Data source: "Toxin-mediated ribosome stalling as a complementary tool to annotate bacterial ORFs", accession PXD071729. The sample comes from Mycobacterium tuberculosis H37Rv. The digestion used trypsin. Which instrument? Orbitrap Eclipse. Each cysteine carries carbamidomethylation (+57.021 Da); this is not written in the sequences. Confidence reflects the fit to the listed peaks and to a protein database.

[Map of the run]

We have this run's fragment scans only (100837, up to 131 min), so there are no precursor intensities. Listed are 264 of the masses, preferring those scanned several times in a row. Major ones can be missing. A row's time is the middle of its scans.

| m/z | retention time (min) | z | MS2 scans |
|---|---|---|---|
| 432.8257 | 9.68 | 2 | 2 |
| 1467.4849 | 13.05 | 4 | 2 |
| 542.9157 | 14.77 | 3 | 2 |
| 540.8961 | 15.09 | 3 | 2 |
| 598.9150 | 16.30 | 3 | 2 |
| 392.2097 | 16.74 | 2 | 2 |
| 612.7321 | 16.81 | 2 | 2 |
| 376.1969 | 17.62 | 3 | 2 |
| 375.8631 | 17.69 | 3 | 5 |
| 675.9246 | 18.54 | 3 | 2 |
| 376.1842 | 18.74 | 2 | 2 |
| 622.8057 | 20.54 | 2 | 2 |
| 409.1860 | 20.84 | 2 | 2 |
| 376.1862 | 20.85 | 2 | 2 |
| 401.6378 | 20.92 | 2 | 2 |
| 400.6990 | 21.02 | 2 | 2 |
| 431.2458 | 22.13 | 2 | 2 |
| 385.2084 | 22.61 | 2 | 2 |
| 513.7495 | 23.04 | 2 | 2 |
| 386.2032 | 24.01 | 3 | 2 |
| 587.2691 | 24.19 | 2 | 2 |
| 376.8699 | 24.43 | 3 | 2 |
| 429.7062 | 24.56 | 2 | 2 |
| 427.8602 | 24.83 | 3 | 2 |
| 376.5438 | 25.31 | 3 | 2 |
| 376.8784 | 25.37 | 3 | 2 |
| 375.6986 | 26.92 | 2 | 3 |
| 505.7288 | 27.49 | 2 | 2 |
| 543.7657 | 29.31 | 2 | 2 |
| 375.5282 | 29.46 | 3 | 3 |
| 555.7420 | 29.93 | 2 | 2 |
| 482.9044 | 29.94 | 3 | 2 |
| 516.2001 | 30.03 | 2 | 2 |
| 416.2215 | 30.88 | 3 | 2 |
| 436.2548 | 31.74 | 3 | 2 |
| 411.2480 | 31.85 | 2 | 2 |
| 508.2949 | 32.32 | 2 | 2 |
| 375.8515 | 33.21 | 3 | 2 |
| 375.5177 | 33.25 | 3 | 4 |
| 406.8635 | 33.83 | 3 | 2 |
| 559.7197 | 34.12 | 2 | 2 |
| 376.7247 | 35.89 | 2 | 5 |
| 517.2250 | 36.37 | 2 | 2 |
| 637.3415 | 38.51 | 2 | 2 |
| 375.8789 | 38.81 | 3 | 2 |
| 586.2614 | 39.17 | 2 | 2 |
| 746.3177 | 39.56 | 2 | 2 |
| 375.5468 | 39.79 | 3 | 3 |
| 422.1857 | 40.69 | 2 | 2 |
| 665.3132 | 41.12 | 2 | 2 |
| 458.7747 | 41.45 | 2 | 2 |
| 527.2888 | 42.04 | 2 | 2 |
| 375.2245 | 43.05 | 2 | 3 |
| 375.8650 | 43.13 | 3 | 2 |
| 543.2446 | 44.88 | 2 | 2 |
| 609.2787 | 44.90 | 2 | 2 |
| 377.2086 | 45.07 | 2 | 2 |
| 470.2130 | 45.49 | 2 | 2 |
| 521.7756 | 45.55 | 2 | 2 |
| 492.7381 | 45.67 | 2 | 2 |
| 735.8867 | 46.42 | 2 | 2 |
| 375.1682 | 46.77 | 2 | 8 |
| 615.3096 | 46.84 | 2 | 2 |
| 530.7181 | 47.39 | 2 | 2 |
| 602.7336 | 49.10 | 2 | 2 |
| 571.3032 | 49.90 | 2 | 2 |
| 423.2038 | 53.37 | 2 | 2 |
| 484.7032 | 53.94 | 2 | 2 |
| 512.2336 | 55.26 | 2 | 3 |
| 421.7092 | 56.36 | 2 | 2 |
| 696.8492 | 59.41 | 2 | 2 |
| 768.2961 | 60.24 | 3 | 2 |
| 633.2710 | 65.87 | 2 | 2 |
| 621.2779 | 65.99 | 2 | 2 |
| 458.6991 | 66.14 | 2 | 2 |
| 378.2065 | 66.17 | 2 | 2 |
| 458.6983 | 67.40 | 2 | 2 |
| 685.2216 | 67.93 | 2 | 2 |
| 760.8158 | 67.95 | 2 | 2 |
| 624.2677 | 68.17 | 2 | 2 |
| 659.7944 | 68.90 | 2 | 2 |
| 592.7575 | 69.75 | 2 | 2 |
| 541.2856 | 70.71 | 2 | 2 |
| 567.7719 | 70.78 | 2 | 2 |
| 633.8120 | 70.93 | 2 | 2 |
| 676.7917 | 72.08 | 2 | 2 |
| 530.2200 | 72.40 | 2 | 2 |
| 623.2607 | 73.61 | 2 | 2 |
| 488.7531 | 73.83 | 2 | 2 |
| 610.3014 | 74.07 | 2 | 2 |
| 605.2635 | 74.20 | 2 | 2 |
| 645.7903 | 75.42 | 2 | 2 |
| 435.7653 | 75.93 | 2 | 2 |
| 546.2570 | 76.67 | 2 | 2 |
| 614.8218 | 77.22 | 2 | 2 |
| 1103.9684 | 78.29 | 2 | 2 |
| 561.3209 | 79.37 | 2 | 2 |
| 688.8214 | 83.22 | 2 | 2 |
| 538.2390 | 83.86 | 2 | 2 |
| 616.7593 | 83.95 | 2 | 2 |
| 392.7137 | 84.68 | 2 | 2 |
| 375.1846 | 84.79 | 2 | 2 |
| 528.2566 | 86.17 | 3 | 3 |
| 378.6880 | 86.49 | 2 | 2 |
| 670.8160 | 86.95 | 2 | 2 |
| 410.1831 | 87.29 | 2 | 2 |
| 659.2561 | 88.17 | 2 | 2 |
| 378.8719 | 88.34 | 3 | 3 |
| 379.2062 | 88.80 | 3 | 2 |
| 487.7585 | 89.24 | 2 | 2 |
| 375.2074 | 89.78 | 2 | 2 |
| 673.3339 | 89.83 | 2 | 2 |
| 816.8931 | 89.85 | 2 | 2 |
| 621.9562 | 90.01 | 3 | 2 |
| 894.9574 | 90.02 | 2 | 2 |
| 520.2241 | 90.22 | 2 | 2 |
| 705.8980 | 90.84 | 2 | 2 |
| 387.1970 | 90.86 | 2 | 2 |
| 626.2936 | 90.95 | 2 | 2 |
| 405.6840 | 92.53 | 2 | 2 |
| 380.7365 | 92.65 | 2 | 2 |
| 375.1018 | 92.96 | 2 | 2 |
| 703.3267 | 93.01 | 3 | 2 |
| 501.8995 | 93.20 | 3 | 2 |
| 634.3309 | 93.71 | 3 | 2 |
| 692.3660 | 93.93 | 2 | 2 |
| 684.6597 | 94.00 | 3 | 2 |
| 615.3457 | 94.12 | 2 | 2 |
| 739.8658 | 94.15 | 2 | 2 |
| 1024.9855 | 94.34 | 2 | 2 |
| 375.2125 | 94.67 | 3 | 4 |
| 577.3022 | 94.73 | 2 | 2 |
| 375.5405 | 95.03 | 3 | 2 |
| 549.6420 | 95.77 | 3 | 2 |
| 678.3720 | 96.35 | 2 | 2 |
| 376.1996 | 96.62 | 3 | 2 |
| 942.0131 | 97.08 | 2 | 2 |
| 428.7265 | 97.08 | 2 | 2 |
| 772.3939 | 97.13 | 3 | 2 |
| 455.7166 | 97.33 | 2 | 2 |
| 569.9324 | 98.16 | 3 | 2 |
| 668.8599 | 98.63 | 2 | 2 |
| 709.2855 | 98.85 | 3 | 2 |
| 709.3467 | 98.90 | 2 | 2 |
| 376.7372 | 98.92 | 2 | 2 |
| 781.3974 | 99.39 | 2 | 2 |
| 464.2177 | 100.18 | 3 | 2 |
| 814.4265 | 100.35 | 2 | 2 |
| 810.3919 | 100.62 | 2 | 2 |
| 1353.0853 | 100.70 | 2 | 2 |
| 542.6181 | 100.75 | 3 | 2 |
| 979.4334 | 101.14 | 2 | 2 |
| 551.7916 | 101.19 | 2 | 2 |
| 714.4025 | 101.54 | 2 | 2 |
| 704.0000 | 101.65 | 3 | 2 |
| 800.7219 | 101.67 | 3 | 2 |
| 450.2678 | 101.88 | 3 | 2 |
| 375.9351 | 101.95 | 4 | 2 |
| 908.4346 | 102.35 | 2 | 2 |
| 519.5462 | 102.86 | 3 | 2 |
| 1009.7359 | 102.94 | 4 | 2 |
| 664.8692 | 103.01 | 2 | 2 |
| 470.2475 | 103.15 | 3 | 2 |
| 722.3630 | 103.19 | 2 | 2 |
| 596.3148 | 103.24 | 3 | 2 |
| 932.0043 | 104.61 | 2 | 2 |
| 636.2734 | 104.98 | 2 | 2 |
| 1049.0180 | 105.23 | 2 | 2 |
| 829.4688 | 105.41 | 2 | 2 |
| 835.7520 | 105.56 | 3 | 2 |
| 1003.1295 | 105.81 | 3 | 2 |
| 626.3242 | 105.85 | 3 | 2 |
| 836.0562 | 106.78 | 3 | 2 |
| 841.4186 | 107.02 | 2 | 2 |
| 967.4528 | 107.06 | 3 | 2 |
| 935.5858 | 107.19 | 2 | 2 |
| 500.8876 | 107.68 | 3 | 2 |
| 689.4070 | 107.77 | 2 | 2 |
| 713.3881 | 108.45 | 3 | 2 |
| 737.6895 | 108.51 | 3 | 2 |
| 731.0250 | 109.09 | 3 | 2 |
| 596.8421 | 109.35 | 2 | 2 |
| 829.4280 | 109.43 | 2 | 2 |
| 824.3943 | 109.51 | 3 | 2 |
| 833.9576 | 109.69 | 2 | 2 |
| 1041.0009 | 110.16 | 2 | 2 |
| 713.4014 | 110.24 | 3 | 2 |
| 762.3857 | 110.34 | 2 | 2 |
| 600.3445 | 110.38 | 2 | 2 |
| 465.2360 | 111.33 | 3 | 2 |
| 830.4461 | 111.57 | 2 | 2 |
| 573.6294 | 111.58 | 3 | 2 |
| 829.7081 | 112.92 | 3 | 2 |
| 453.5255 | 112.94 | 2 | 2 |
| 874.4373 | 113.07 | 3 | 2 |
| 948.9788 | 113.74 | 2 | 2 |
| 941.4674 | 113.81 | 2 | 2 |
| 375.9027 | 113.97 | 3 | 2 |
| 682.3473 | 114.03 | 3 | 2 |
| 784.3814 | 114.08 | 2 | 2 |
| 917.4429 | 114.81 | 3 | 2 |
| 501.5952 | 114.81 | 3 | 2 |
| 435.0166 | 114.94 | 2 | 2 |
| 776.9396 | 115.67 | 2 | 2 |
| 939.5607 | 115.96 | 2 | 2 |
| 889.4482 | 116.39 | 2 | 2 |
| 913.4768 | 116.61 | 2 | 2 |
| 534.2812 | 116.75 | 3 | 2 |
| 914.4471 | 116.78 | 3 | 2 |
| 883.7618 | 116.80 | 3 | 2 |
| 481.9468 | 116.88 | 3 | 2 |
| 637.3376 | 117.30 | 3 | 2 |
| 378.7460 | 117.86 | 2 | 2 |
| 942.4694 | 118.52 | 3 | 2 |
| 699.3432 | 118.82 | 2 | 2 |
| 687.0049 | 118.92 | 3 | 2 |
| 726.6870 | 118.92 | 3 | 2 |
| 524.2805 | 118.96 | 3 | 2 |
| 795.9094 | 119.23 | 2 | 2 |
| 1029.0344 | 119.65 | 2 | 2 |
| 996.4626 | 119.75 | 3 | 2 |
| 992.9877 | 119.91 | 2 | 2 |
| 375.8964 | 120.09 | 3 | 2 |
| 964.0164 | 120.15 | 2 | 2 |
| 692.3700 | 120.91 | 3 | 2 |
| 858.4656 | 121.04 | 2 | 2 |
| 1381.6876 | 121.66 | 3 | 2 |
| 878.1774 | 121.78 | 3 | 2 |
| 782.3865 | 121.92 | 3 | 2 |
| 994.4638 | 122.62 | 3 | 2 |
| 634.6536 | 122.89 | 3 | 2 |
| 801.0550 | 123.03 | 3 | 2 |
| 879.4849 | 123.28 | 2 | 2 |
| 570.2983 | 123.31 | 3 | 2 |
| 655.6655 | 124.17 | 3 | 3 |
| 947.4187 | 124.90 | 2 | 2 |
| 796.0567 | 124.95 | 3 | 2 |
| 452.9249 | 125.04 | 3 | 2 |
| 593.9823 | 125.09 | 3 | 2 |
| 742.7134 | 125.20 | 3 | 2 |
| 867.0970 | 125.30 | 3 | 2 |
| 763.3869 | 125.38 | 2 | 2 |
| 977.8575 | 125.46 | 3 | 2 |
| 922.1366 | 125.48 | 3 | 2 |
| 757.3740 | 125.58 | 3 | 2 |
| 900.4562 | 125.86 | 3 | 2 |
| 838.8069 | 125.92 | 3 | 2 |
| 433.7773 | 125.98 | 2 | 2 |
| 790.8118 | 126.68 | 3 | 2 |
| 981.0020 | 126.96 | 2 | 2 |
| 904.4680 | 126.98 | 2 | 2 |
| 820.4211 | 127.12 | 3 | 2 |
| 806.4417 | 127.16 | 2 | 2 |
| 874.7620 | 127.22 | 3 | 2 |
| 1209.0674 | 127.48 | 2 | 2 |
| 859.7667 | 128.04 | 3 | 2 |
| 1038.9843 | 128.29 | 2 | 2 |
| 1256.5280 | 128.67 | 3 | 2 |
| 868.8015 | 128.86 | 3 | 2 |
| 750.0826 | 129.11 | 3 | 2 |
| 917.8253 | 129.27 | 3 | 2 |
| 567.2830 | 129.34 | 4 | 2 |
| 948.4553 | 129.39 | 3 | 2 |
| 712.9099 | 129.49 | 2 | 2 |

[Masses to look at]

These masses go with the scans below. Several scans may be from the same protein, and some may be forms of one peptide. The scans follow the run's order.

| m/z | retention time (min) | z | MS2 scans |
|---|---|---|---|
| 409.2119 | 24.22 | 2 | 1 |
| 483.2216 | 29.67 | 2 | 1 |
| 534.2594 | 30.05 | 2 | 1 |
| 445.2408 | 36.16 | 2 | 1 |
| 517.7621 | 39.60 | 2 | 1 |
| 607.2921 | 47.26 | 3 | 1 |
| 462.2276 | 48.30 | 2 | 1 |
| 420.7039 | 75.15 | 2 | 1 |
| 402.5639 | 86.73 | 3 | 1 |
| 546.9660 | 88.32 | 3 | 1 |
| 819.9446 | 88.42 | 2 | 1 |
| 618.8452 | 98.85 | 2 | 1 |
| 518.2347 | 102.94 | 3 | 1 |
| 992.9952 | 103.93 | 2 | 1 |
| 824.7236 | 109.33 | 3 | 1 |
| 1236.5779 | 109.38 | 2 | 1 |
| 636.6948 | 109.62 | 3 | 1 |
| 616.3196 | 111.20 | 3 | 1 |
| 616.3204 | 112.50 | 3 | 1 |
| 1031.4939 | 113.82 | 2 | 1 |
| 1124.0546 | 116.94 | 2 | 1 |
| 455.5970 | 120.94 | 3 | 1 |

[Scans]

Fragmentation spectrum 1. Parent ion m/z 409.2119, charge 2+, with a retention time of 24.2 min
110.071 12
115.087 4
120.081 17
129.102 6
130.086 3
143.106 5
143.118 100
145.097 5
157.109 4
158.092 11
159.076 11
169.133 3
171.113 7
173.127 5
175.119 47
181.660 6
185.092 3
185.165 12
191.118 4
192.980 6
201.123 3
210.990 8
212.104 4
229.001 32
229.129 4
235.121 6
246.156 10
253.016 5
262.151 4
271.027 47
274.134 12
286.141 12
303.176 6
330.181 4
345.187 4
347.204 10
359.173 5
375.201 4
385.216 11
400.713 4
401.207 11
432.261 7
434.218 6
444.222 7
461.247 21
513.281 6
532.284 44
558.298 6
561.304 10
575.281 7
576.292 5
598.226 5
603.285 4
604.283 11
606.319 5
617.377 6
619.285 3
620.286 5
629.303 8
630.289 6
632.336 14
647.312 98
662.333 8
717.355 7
Proposed sequence: GLDANTAR
Est. probability: 99%
Not ruled out: none
Protein: Probable methyltransferase (Rv1523, Q50584)
Marked peaks:
- a2, 143.118
- y1-H2O, 157.109
- y1-NH3, 158.092
- b2, 171.113
- y1, 175.119
- y2-NH3, 229.129
- y2, 246.156
- b3, 286.141
- y3-NH3, 330.181
- y3, 347.204
- y4-NH3, 444.222
- y4, 461.247
- y5, 532.284
- y6-H2O, 629.303
- y6-NH3, 630.289
- y6, 647.312

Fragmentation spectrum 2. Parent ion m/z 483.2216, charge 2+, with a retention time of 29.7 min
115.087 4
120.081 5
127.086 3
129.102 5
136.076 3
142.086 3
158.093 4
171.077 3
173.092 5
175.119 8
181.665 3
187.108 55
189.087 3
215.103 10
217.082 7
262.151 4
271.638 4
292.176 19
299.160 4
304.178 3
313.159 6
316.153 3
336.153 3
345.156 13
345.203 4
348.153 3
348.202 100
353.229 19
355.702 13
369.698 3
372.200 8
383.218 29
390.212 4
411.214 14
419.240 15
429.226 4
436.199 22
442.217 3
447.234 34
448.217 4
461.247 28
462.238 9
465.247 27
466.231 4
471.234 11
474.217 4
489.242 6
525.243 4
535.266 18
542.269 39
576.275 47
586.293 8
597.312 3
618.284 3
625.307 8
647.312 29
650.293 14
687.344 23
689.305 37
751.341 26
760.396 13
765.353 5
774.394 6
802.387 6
Proposed sequence: DVTDVGM[Oxidation]GR
Est. probability: 99%
Not ruled out: none
Protein: Uncharacterized protein (J8J21_16860, A0ABD4Q2A1)
Marked peaks:
- y1-NH3, 158.093
- y1, 175.119
- a2, 187.108
- b2, 215.103
- b3, 316.153
- y4-CH4SO, 372.200
- y4, 436.199
- p-H2O^2+, 474.217
- y5, 535.266
- y6-CH4SO, 586.293
- y6, 650.293
- y7-CH4SO, 687.344
- y7, 751.341
Likely also present: QRADAM[Oxidation]LADAQSR [z=3] - y2 262.151, y3 390.212, y4 461.247, b4 471.234, b5 542.269, y5 576.275, y6 647.312, b6 689.305, y7 760.396, b7 802.387

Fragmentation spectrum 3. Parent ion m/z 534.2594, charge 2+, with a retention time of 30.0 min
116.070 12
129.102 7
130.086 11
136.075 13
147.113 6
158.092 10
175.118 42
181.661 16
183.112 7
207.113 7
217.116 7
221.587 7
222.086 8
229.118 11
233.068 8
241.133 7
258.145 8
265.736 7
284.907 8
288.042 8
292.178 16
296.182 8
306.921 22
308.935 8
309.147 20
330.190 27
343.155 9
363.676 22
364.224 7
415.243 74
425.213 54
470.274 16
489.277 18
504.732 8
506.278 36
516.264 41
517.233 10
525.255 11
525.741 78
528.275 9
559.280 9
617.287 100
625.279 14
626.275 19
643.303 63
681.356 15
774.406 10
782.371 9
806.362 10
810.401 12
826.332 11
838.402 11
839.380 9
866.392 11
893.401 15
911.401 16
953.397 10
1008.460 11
Proposed sequence: RELEDYSR
Est. probability: 99%
Not ruled out: none
Protein: Threonine--tRNA ligase (thrS, P9WFT5)
Marked peaks:
- imm Y, 136.075
- y1-NH3, 158.092
- y1, 175.118
- y3, 425.213
- p-H2O^2+, 525.255
- p-NH3^2+, 525.741
- b4, 528.275
- b5-NH3, 626.275
- b5, 643.303
- y6, 782.371
- b6, 806.362
- b7, 893.401
- y7, 911.401

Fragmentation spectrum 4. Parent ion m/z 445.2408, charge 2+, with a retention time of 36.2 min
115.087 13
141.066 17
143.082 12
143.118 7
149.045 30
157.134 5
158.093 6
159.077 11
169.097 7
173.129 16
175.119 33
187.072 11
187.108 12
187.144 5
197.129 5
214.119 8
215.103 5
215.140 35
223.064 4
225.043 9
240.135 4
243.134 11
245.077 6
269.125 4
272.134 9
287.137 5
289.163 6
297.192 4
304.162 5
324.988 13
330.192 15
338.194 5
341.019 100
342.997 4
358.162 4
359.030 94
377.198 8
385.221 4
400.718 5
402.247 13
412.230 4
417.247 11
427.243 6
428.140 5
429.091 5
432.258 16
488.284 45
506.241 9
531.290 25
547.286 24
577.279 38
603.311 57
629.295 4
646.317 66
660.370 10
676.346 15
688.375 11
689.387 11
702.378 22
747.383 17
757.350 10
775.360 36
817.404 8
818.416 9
Proposed sequence: AGTLDSVAR
Est. probability: 90%
Not ruled out: none
Protein: Mycosin-2 (mycP2, O05458)
Marked peaks:
- y1-NH3, 158.093
- y1, 175.119
- y8-H2O^2+, 400.718
- y4, 432.258
- y5, 547.286
- y6, 660.370
Likely also present: ADVDAIER [z=2] - b2 187.072, y2 304.162, y3 417.247, y4 488.284, y5 603.311, y6 702.378, y7 817.404

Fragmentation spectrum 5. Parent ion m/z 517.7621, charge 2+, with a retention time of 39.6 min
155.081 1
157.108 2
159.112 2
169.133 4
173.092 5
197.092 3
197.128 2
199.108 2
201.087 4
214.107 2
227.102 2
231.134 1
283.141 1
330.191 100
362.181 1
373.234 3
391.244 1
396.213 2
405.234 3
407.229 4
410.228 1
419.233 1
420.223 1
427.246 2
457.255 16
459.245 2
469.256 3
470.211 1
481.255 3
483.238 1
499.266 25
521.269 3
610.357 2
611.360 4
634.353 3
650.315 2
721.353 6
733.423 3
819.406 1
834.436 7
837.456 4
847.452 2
Proposed sequence: AELANEPYK
Est. probability: 90%
Not ruled out: none
Protein: Threonine--tRNA ligase (thrS, P9WFT5)
Marked peaks:
- a2, 173.092
- b2, 201.087
- y3, 407.229
- y5, 650.315
- y6, 721.353
- y7, 834.436

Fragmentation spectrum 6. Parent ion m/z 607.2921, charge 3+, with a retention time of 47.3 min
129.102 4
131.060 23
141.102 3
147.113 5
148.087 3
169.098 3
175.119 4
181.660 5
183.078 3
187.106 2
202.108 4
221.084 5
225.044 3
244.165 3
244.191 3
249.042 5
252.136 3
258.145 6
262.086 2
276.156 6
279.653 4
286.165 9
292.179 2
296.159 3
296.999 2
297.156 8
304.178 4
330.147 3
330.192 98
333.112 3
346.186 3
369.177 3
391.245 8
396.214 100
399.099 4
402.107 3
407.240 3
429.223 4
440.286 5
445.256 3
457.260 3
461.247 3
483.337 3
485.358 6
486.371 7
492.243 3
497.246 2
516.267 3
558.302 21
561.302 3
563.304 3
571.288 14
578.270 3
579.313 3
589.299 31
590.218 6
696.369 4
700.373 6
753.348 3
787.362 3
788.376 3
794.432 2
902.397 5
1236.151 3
Proposed sequence: [Acetyl]-SAPAQPAPGVDGGDPSQAR
Est. probability: 90%
Not ruled out: none
Protein: Threonine--tRNA ligase (thrS, P9WFT5)
Marked peaks:
- y1, 175.119
- b2-H2O, 183.078
- y5^2+, 279.653
- b4, 369.177
- y4, 461.247
- y5, 558.302
- y12^2+, 578.270
- y16-NH3^2+, 753.348
- y8, 787.362
- y9, 902.397

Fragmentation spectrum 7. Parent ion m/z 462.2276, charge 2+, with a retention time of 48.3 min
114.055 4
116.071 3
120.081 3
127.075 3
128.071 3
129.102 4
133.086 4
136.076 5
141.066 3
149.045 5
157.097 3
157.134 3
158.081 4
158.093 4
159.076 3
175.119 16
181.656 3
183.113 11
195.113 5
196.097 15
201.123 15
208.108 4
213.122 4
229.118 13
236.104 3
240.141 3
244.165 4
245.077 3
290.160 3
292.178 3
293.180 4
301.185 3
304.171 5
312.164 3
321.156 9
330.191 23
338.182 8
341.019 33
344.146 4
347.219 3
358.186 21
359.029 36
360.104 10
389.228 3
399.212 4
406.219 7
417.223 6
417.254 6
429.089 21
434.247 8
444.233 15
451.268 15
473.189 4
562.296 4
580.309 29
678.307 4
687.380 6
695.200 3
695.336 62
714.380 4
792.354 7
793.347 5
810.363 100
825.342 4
Proposed sequence: IDDELYR
Est. probability: 99%
Not ruled out: none
Protein: Antitoxin VapB43 (vapB43, P9WL41)
Marked peaks:
- imm Y, 136.076
- y1-NH3, 158.093
- y1, 175.119
- a2, 201.123
- b2, 229.118
- DE internal, 245.077
- y2-NH3, 321.156
- y2, 338.182
- b3, 344.146
- DDE internal, 360.104
- y3, 451.268
- b4, 473.189
- y4-H2O, 562.296
- y4, 580.309
- y5-NH3, 678.307
- y5, 695.336
- y6-H2O, 792.354
- y6, 810.363

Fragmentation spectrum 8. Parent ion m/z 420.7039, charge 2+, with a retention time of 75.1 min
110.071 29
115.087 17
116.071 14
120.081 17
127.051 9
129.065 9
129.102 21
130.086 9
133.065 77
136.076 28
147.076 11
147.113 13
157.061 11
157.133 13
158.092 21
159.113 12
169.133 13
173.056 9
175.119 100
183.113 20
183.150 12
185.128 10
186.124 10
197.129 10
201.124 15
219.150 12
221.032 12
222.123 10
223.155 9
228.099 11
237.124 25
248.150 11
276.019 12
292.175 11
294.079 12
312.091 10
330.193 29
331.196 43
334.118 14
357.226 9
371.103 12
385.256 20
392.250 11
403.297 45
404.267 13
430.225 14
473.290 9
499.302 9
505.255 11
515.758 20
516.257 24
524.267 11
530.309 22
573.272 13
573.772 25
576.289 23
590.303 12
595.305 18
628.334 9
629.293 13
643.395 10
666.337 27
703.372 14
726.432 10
Proposed sequence: SSAAYWR
Est. probability: 95%
Not ruled out: none
Protein: Threonine--tRNA ligase (thrS, P9WFT5)
Marked peaks:
- imm Y, 136.076
- a2, 147.076
- b2-H2O, 157.061
- y1-NH3, 158.092
- y1, 175.119
- b3-H2O, 228.099
- y3, 524.267
- y4, 595.305
- y5, 666.337

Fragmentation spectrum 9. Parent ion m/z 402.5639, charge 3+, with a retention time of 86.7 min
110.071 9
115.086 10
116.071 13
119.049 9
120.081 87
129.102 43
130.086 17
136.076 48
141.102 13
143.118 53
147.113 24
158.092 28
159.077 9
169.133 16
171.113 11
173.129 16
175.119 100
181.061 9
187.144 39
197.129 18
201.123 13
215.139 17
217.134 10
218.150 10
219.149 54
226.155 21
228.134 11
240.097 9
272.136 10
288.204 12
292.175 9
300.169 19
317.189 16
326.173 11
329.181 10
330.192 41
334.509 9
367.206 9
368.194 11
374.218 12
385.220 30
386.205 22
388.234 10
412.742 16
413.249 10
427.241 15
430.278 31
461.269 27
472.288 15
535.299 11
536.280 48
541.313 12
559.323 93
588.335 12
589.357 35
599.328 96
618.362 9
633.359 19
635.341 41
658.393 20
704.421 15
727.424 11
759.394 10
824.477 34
Proposed sequence: GLNPPKPQAAGR
Est. probability: 99%
Not ruled out: none
Protein: Antitoxin VapB43 (vapB43, P9WL41)
Marked peaks:
- a2, 143.118
- y1-NH3, 158.092
- b2, 171.113
- y1, 175.119
- y6^2+, 300.169
- PQAA internal, 368.194
- y4, 374.218
- y8^2+, 412.742
- y9^2+, 461.269
- y6, 599.328
- y7, 727.424
- y8, 824.477

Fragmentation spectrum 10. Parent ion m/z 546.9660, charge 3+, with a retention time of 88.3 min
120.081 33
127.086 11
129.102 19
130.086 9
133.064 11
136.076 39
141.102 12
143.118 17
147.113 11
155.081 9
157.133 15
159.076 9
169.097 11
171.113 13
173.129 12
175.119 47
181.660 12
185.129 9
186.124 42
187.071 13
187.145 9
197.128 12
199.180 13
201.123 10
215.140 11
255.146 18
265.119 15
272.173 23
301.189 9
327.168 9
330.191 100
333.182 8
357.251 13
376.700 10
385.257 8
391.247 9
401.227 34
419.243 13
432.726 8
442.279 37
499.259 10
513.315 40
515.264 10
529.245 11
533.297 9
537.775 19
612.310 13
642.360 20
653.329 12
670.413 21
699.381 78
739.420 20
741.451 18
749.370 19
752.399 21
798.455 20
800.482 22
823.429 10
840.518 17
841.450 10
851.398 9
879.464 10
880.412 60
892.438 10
Proposed sequence: VPAGTTAATAVGEAGLPR
Est. probability: 99%
Not ruled out: none
Protein: Threonine--tRNA ligase (thrS, P9WFT5)
Marked peaks:
- y1, 175.119
- b2, 197.128
- y2-NH3, 255.146
- y2, 272.173
- PAGT internal, 327.168
- y3, 385.257
- y4, 442.279
- y5, 513.315
- y6, 642.360
- y7, 699.381
- b9-H2O, 752.399
- y8, 798.455
- b10-H2O, 823.429
- b10, 841.450

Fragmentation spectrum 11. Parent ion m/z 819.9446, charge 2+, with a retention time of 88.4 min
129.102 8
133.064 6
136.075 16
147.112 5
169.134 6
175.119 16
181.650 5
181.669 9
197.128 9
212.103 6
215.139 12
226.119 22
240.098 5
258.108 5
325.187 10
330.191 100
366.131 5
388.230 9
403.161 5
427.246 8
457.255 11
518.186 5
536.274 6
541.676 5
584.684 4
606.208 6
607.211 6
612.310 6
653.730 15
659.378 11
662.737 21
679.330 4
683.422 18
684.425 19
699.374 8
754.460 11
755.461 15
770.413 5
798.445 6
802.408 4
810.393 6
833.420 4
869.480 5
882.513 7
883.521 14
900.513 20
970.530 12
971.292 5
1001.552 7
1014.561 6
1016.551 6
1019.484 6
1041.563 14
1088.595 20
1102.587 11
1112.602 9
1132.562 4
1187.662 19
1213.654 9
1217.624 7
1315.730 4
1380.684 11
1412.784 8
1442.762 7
The same neutral mass as scan 10, at another charge and at about the same time. Shared peaks include that scan's b2, y1, y7 and y8.
Proposed sequence: VPAGTTAATAVGEAGLPR
Est. probability: 99%
Not ruled out: none
Protein: Threonine--tRNA ligase (thrS, P9WFT5)
Marked peaks:
- a2, 169.134
- y1, 175.119
- b2, 197.128
- b4, 325.187
- y7, 699.374
- b9, 770.413
- y8, 798.445
- y9, 869.480
- y10, 970.530
- y11, 1041.563
- y12, 1112.602
- y13, 1213.654
- y16, 1442.762
Likely also present: QEYDSMQAPVVGGVR [z=2] - b2 258.108, y4 388.230, y7 683.422, y8 754.460, y9 882.513

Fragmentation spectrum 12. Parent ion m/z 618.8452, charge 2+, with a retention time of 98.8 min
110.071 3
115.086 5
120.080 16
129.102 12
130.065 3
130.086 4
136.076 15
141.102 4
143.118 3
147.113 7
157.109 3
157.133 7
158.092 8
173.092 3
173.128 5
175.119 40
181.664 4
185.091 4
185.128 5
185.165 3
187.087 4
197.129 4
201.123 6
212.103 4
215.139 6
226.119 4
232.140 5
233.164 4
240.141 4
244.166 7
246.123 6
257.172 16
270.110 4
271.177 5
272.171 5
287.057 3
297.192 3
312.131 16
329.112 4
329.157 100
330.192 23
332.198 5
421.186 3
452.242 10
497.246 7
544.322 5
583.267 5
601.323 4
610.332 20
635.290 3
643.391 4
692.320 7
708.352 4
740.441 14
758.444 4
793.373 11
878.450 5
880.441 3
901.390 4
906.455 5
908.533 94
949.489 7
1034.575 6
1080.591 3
Proposed sequence: RGDPAPGGIGAIR
Est. probability: 99%
Not ruled out: none
Protein: Conserved protein (Rv1919c, O53961)
Marked peaks:
- y1-H2O, 157.109
- AI-CO internal, 157.133
- y1-NH3, 158.092
- y1, 175.119
- AI internal, 185.128
- PGG internal, 212.103
- APG internal, 226.119
- GDP internal, 270.110
- y2-NH3, 271.177
- b3-NH3, 312.131
- b3, 329.157
- b5, 497.246
- p-NH3^2+, 610.332
- y7, 643.391
- b8, 708.352
- y8, 740.441
- b10, 878.450
- y10, 908.533
- b11, 949.489
- y12, 1080.591

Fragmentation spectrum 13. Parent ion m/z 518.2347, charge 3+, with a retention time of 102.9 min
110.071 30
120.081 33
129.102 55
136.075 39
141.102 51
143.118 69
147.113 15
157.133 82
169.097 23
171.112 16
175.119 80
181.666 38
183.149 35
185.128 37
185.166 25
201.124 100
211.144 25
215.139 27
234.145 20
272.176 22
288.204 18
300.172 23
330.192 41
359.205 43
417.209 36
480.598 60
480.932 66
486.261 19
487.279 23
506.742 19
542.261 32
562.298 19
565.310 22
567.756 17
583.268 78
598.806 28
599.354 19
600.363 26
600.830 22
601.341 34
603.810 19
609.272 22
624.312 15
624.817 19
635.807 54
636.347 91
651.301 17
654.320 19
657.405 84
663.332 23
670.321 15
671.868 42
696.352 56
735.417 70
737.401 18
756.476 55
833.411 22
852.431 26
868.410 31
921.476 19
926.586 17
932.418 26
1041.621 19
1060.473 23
Proposed sequence: GLTM[Oxidation]DDAHIFCTR
Est. probability: 99%
Not ruled out: none
Protein: Threonine--tRNA ligase (thrS, P9WFT5)
Marked peaks:
- imm H, 110.071
- imm F, 120.081
- a2, 143.118
- b2, 171.112
- y1, 175.119
- y6^2+, 417.209
- y9^2+, 567.756
- y4, 583.268
- y5, 696.352
- y6, 833.411

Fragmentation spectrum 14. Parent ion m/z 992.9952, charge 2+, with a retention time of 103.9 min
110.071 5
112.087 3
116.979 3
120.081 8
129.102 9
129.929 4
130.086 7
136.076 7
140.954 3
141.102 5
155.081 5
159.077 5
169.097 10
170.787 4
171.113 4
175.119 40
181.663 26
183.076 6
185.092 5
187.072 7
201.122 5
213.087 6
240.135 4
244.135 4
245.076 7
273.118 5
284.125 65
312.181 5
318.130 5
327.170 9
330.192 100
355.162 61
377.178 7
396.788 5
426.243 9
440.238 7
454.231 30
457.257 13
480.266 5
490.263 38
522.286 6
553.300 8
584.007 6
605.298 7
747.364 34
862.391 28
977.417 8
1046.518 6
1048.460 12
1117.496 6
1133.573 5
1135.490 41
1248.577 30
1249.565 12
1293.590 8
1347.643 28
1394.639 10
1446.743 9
Proposed sequence: ALPADAVVLSADDAADLSDR
Est. probability: 99%
Not ruled out: none
Protein: Uncharacterized protein (J8J21_16860, A0ABD4Q2A1)
Marked peaks:
- imm R-NH3, 112.087
- y1, 175.119
- y2-NH3, 273.118
- PAD internal, 284.125
- PADA internal, 355.162
- y3, 377.178
- PADAV internal, 454.231
- y4, 490.263
- PADAVV internal, 553.300
- y5, 605.298
- y7, 747.364
- y8, 862.391
- y9, 977.417
- y10, 1048.460
- y11-H2O, 1117.496
- y11, 1135.490
- y12, 1248.577
- y13, 1347.643
Likely also present: QADEFTCSSCFLVQHR [z=2] - y2 312.181, y3 440.238, y8 1046.518, y10 1293.590, y11 1394.639

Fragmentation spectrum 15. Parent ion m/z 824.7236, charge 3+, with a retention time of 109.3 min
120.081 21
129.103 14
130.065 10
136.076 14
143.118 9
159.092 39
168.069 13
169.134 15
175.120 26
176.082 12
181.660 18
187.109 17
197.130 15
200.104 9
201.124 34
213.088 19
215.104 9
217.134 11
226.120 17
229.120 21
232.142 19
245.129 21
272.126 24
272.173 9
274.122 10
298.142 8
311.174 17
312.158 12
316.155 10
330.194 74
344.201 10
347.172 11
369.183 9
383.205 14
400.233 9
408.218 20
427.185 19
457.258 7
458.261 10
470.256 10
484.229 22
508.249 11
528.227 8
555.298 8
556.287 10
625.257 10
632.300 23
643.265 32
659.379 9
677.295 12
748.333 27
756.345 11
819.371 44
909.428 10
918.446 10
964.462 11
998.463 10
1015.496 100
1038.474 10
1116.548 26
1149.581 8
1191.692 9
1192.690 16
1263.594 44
Proposed sequence: DLSWVPDVDTDITPVAANTDDGR
Est. probability: 99%
Not ruled out: none
Protein: Threonine--tRNA ligase (thrS, P9WFT5)
Marked peaks:
- imm W, 159.092
- y1, 175.120
- a2, 201.124
- b2, 229.120
- y2, 232.142
- b3-H2O, 298.142
- VPD internal, 312.158
- b3, 316.155
- y3, 347.172
- b4-H2O, 484.229
- y10^2+, 508.249
- PDVDTD internal, 643.265
- y6, 677.295
- y7, 748.333
- y8, 819.371
- y9, 918.446
- y10-NH3, 998.463
- y10, 1015.496
- y11, 1116.548

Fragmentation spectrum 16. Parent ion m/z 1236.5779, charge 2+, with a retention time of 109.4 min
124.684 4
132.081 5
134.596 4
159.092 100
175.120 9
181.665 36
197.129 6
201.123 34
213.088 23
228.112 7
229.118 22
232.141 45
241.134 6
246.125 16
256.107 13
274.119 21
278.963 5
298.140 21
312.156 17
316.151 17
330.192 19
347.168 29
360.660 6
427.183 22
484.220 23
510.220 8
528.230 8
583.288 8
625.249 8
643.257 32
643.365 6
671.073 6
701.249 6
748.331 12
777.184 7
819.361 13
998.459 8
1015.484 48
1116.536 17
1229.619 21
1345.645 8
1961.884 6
Same neutral mass as scan 15, at another charge and at about the same time. Recurring here: that scan's b3, y1, y2, y3, y7, y8, y10 and y11.
Proposed sequence: DLSWVPDVDTDITPVAANTDDGR
Est. probability: 90%
Not ruled out: none
Protein: Threonine--tRNA ligase (thrS, P9WFT5)
Marked peaks:
- imm W, 159.092
- y1, 175.120
- VP internal, 197.129
- a2, 201.123
- PD internal, 213.088
- b2, 229.118
- y2, 232.141
- SW-CO internal, 246.125
- SW-H2O internal, 256.107
- SW internal, 274.119
- b3-H2O, 298.140
- VPD internal, 312.156
- b3, 316.151
- y3, 347.168
- PDVD internal, 427.183
- b4-H2O, 484.220
- PDVDT internal, 528.230
- b5-H2O, 583.288
- PDVDTD internal, 643.257
- y7, 748.331
- y8, 819.361
- y10-NH3, 998.459
- y10, 1015.484
- y11, 1116.536
- y12, 1229.619

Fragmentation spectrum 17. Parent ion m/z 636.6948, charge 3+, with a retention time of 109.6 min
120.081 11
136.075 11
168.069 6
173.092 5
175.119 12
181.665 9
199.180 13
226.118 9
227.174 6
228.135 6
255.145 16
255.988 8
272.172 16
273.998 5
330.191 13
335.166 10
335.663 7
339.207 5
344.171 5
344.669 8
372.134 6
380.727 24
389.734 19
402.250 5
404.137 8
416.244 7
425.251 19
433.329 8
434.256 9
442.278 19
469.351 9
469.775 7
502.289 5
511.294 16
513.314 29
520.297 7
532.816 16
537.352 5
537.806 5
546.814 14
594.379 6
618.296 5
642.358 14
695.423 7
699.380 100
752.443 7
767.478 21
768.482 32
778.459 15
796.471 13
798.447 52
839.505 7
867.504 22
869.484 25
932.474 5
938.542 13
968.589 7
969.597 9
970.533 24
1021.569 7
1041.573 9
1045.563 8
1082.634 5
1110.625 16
Compared with scan 10, the neutral mass is about 269.19 Da heavier. Recurring here: scan 10's y1, y2, y4, y5, y6, y7 and y8. Moved by the same mass: that scan's b10 to 1110.625 (b12 here).
Proposed sequence: IRVPAGTTAATAVGEAGLPR
Est. probability: 99%
Not ruled out: none
Protein: Threonine--tRNA ligase (thrS, P9WFT5)
Marked peaks:
- TA internal, 173.092
- y1, 175.119
- PAG internal, 226.118
- AVG internal, 228.135
- y2-NH3, 255.145
- y2, 272.172
- b7-H2O^2+, 339.207
- b8-H2O^2+, 389.734
- y4-NH3, 425.251
- b9^2+, 434.256
- y4, 442.278
- b10^2+, 469.775
- b11-H2O^2+, 511.294
- y5, 513.314
- b11^2+, 520.297
- b5, 537.352
- b12-H2O^2+, 546.814
- y6, 642.358
- b7, 695.423
- y7, 699.380
- b8-H2O, 778.459
- b8, 796.471
- y8, 798.447
- a9, 839.505
- b9, 867.504
- y9, 869.484
- b10, 938.542
- y10, 970.533
- y11, 1041.573
- a12, 1082.634
- b12, 1110.625

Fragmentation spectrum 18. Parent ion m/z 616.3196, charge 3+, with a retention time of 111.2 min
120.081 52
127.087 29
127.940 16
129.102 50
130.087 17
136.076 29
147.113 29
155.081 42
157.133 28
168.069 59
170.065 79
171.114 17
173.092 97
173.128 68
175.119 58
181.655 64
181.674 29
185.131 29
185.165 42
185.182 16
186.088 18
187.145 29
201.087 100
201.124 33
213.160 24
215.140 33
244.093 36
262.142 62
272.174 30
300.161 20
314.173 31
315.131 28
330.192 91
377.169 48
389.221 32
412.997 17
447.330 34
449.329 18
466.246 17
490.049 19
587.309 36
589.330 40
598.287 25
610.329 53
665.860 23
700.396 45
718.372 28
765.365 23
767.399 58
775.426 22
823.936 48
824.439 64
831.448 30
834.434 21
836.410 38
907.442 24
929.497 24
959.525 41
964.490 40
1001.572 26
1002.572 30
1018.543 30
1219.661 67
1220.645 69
Proposed sequence: AELANEPYKLELVDDK
Est. probability: 99%
Not ruled out: none
Protein: Threonine--tRNA ligase (thrS, P9WFT5)
Marked peaks:
- y1-H2O, 129.102
- y1-NH3, 130.087
- imm Y, 136.076
- y1, 147.113
- a2, 173.092
- b2, 201.087
- y2, 262.142
- b3, 314.173
- ANE internal, 315.131
- y3, 377.169
- PYK internal, 389.221
- y5, 589.330
- y10^2+, 610.329
- y11-H2O^2+, 665.860
- y6, 718.372
- y13^2+, 767.399
- y14^2+, 823.936
- y14^2+ 13C, 824.439
- y7, 831.448
- y8, 959.525
- y10, 1219.661

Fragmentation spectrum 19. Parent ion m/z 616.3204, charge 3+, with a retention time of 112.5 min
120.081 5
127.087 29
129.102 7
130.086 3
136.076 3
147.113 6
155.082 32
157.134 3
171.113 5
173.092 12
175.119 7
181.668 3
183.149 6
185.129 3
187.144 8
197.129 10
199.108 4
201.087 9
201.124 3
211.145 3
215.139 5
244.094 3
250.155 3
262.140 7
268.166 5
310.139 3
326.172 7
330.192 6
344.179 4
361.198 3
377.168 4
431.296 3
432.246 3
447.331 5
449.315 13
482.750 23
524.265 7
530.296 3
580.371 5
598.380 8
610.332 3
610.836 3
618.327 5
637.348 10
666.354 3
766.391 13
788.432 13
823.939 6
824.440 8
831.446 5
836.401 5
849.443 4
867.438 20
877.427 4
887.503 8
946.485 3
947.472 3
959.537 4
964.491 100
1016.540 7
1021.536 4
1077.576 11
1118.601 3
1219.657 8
Same precursor as scan 18. Recurring here: scan 18's y1, y2, y3, y7, y8, y10, y10^2+ and y14^2+.
Proposed sequence: AELANEPYKLELVDDK
Est. probability: 90%
Not ruled out: none
Protein: Threonine--tRNA ligase (thrS, P9WFT5)
Marked peaks:
- y1-H2O, 129.102
- y1-NH3, 130.086
- imm Y, 136.076
- y1, 147.113
- a2, 173.092
- b2, 201.087
- y2, 262.140
- y3, 377.168
- y10^2+, 610.332
- y10^2+ 13C, 610.836
- y14^2+, 823.939
- y14^2+ 13C, 824.440
- y7, 831.446
- y8, 959.537
- y10, 1219.657

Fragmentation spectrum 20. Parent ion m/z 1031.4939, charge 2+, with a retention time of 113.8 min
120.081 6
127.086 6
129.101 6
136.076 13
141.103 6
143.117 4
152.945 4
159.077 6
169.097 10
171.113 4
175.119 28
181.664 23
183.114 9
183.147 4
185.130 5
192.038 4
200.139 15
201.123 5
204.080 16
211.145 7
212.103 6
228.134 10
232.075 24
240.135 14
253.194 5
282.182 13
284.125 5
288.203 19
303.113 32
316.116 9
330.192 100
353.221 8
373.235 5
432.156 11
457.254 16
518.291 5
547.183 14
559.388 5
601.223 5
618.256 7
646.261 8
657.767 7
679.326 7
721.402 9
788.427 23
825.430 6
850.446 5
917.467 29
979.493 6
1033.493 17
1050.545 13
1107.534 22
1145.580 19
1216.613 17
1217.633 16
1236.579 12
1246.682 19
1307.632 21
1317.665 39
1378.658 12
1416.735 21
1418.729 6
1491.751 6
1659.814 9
Proposed sequence: CAAEDVVTALDEGAAATELR
Est. probability: 99%
Not ruled out: none
Protein: Uncharacterized protein (J8J21_16860, A0ABD4Q2A1)
Marked peaks:
- y1, 175.119
- a2, 204.080
- b2, 232.075
- y2, 288.203
- b3, 303.113
- AED internal, 316.116
- b4, 432.156
- y4, 518.291
- b5, 547.183
- y8, 788.427
- y9, 917.467
- y11, 1145.580
- y12, 1216.613
- y13, 1317.665
- y14, 1416.735

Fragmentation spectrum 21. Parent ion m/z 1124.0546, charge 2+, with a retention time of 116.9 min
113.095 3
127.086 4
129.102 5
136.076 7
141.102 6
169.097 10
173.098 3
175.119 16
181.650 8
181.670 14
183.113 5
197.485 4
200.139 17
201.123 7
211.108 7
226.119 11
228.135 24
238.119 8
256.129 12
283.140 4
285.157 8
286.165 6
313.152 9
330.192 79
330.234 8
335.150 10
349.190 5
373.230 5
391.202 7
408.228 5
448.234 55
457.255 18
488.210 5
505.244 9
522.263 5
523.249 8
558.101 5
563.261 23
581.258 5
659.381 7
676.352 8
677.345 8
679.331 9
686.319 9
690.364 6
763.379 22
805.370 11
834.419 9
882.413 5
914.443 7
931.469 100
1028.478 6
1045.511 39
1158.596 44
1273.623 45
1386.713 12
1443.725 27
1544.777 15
Proposed sequence: NLGPASYTGLDLNPASIDLCR
Est. probability: 99%
Not ruled out: none
Protein: Probable methyltransferase (Rv1523, Q50584)
Marked peaks:
- imm Y, 136.076
- PA-CO internal, 141.102
- PA internal, 169.097
- y1, 175.119
- SI-H2O internal, 183.113
- a2, 200.139
- SI internal, 201.123
- b2-NH3, 211.108
- GPA internal, 226.119
- b2, 228.135
- PAS-H2O internal, 238.119
- PAS internal, 256.129
- NPA internal, 283.140
- b3, 285.157
- GPAS internal, 313.152
- y2, 335.150
- y3, 448.234
- b6-H2O, 522.263
- b6-NH3, 523.249
- y4, 563.261
- y5, 676.352
- b7-NH3, 686.319
- y6, 763.379
- y7, 834.419
- y8-NH3, 914.443
- y8, 931.469
- y9-NH3, 1028.478
- y9, 1045.511
- y10, 1158.596
- y11, 1273.623
- y12, 1386.713
- y13, 1443.725
- y14, 1544.777

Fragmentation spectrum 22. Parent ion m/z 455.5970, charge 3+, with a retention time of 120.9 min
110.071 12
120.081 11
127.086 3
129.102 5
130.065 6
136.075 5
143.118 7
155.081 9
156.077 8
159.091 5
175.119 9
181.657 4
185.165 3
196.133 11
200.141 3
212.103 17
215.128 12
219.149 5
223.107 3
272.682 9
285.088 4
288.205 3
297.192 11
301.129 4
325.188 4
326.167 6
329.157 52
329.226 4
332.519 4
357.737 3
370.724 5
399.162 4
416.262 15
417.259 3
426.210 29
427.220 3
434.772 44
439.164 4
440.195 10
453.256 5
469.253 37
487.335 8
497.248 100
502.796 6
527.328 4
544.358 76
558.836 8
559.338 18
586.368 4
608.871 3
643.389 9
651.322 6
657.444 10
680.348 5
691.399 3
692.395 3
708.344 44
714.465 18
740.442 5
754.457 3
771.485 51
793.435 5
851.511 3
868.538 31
Against scan 12, the neutral mass is about 128.09 Da heavier. Recurring here: scan 12's b3, b5 and b8. Shifted by that mass: that scan's y7 to 771.485 (y8 here), y8 to 868.538 (y9 here).
Proposed sequence: RGDPAPGGIGAIRK
Est. probability: 99%
Not ruled out: none
Protein: Conserved protein (Rv1919c, O53961)
Marked peaks:
- PG-CO internal, 127.086
- y1-H2O, 129.102
- PG internal, 155.081
- b3-H2O^2+, 156.077
- y3-NH3^2+, 200.141
- PGG internal, 212.103
- y5^2+, 272.682
- PGGI internal, 325.188
- b7^2+, 326.167
- b3, 329.157
- y6^2+, 329.226
- y7^2+, 357.737
- b4, 426.210
- y9^2+, 434.772
- a5, 469.253
- y4, 487.335
- b5, 497.248
- y5-NH3, 527.328
- y5, 544.358
- b7, 651.322
- y6, 657.444
- a8, 680.348
- b8, 708.344
- y7, 714.465
- y8-NH3, 754.457
- y8, 771.485
- y9-NH3, 851.511
- y9, 868.538

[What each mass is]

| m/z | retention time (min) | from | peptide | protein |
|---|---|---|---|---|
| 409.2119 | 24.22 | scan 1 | GLDANTAR | Probable methyltransferase (Q50584) |
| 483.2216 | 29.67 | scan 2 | DVTDVGM[Oxidation]GR | Uncharacterized protein (A0ABD4Q2A1) |
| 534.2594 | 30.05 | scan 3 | RELEDYSR | thrS |
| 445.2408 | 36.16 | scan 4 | AGTLDSVAR | mycP2 |
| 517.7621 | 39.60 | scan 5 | AELANEPYK | thrS |
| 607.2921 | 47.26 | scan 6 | [Acetyl]-SAPAQPAPGVDGGDPSQAR | thrS |
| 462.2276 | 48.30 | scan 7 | IDDELYR | vapB43 |
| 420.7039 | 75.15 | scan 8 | SSAAYWR | thrS |
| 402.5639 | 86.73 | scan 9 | GLNPPKPQAAGR | vapB43 |
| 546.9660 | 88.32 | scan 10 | VPAGTTAATAVGEAGLPR | thrS |
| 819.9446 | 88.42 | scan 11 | VPAGTTAATAVGEAGLPR | thrS |
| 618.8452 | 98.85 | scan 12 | RGDPAPGGIGAIR | Conserved protein (O53961) |
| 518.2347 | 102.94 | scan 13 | GLTM[Oxidation]DDAHIFCTR | thrS |
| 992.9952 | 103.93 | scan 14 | ALPADAVVLSADDAADLSDR | Uncharacterized protein (A0ABD4Q2A1) |
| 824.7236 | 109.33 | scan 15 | DLSWVPDVDTDITPVAANTDDGR | thrS |
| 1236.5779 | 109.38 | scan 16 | DLSWVPDVDTDITPVAANTDDGR | thrS |
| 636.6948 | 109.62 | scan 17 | IRVPAGTTAATAVGEAGLPR | thrS |
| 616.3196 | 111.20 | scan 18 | AELANEPYKLELVDDK | thrS |
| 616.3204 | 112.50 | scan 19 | AELANEPYKLELVDDK | thrS |
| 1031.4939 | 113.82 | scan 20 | CAAEDVVTALDEGAAATELR | Uncharacterized protein (A0ABD4Q2A1) |
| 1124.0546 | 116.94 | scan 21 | NLGPASYTGLDLNPASIDLCR | Probable methyltransferase (Q50584) |
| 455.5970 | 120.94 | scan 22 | RGDPAPGGIGAIRK | Conserved protein (O53961) |

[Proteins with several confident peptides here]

- Scans 1 and 21: 2 peptides of Probable methyltransferase (Rv1523, Q50584). These scans cover residues 181-201 and 296-303 of its 347 residues.
- Scans 2, 14 and 20: 3 peptides of Uncharacterized protein (J8J21_16860, A0ABD4Q2A1). These scans cover residues 16-24, 51-70 and 76-95 of its 116 residues.
- Scans 3, 5, 6, 8, 10, 11, 13, 15, 16, 17, 18 and 19: 9 peptides of Threonine--tRNA ligase (thrS, P9WFT5). These scans cover residues 2-40, 59-81, 160-175, 227-233, 302-309 and 418-430 of its 692 residues.
- Scans 7 and 9: 2 peptides of Antitoxin VapB43 (vapB43, P9WL41). These scans cover residues 7-13 and 37-48 of its 85 residues.
- Scans 12 and 22: 2 peptides of Conserved protein (Rv1919c, O53961). These scans cover residues 47-60 of its 154 residues.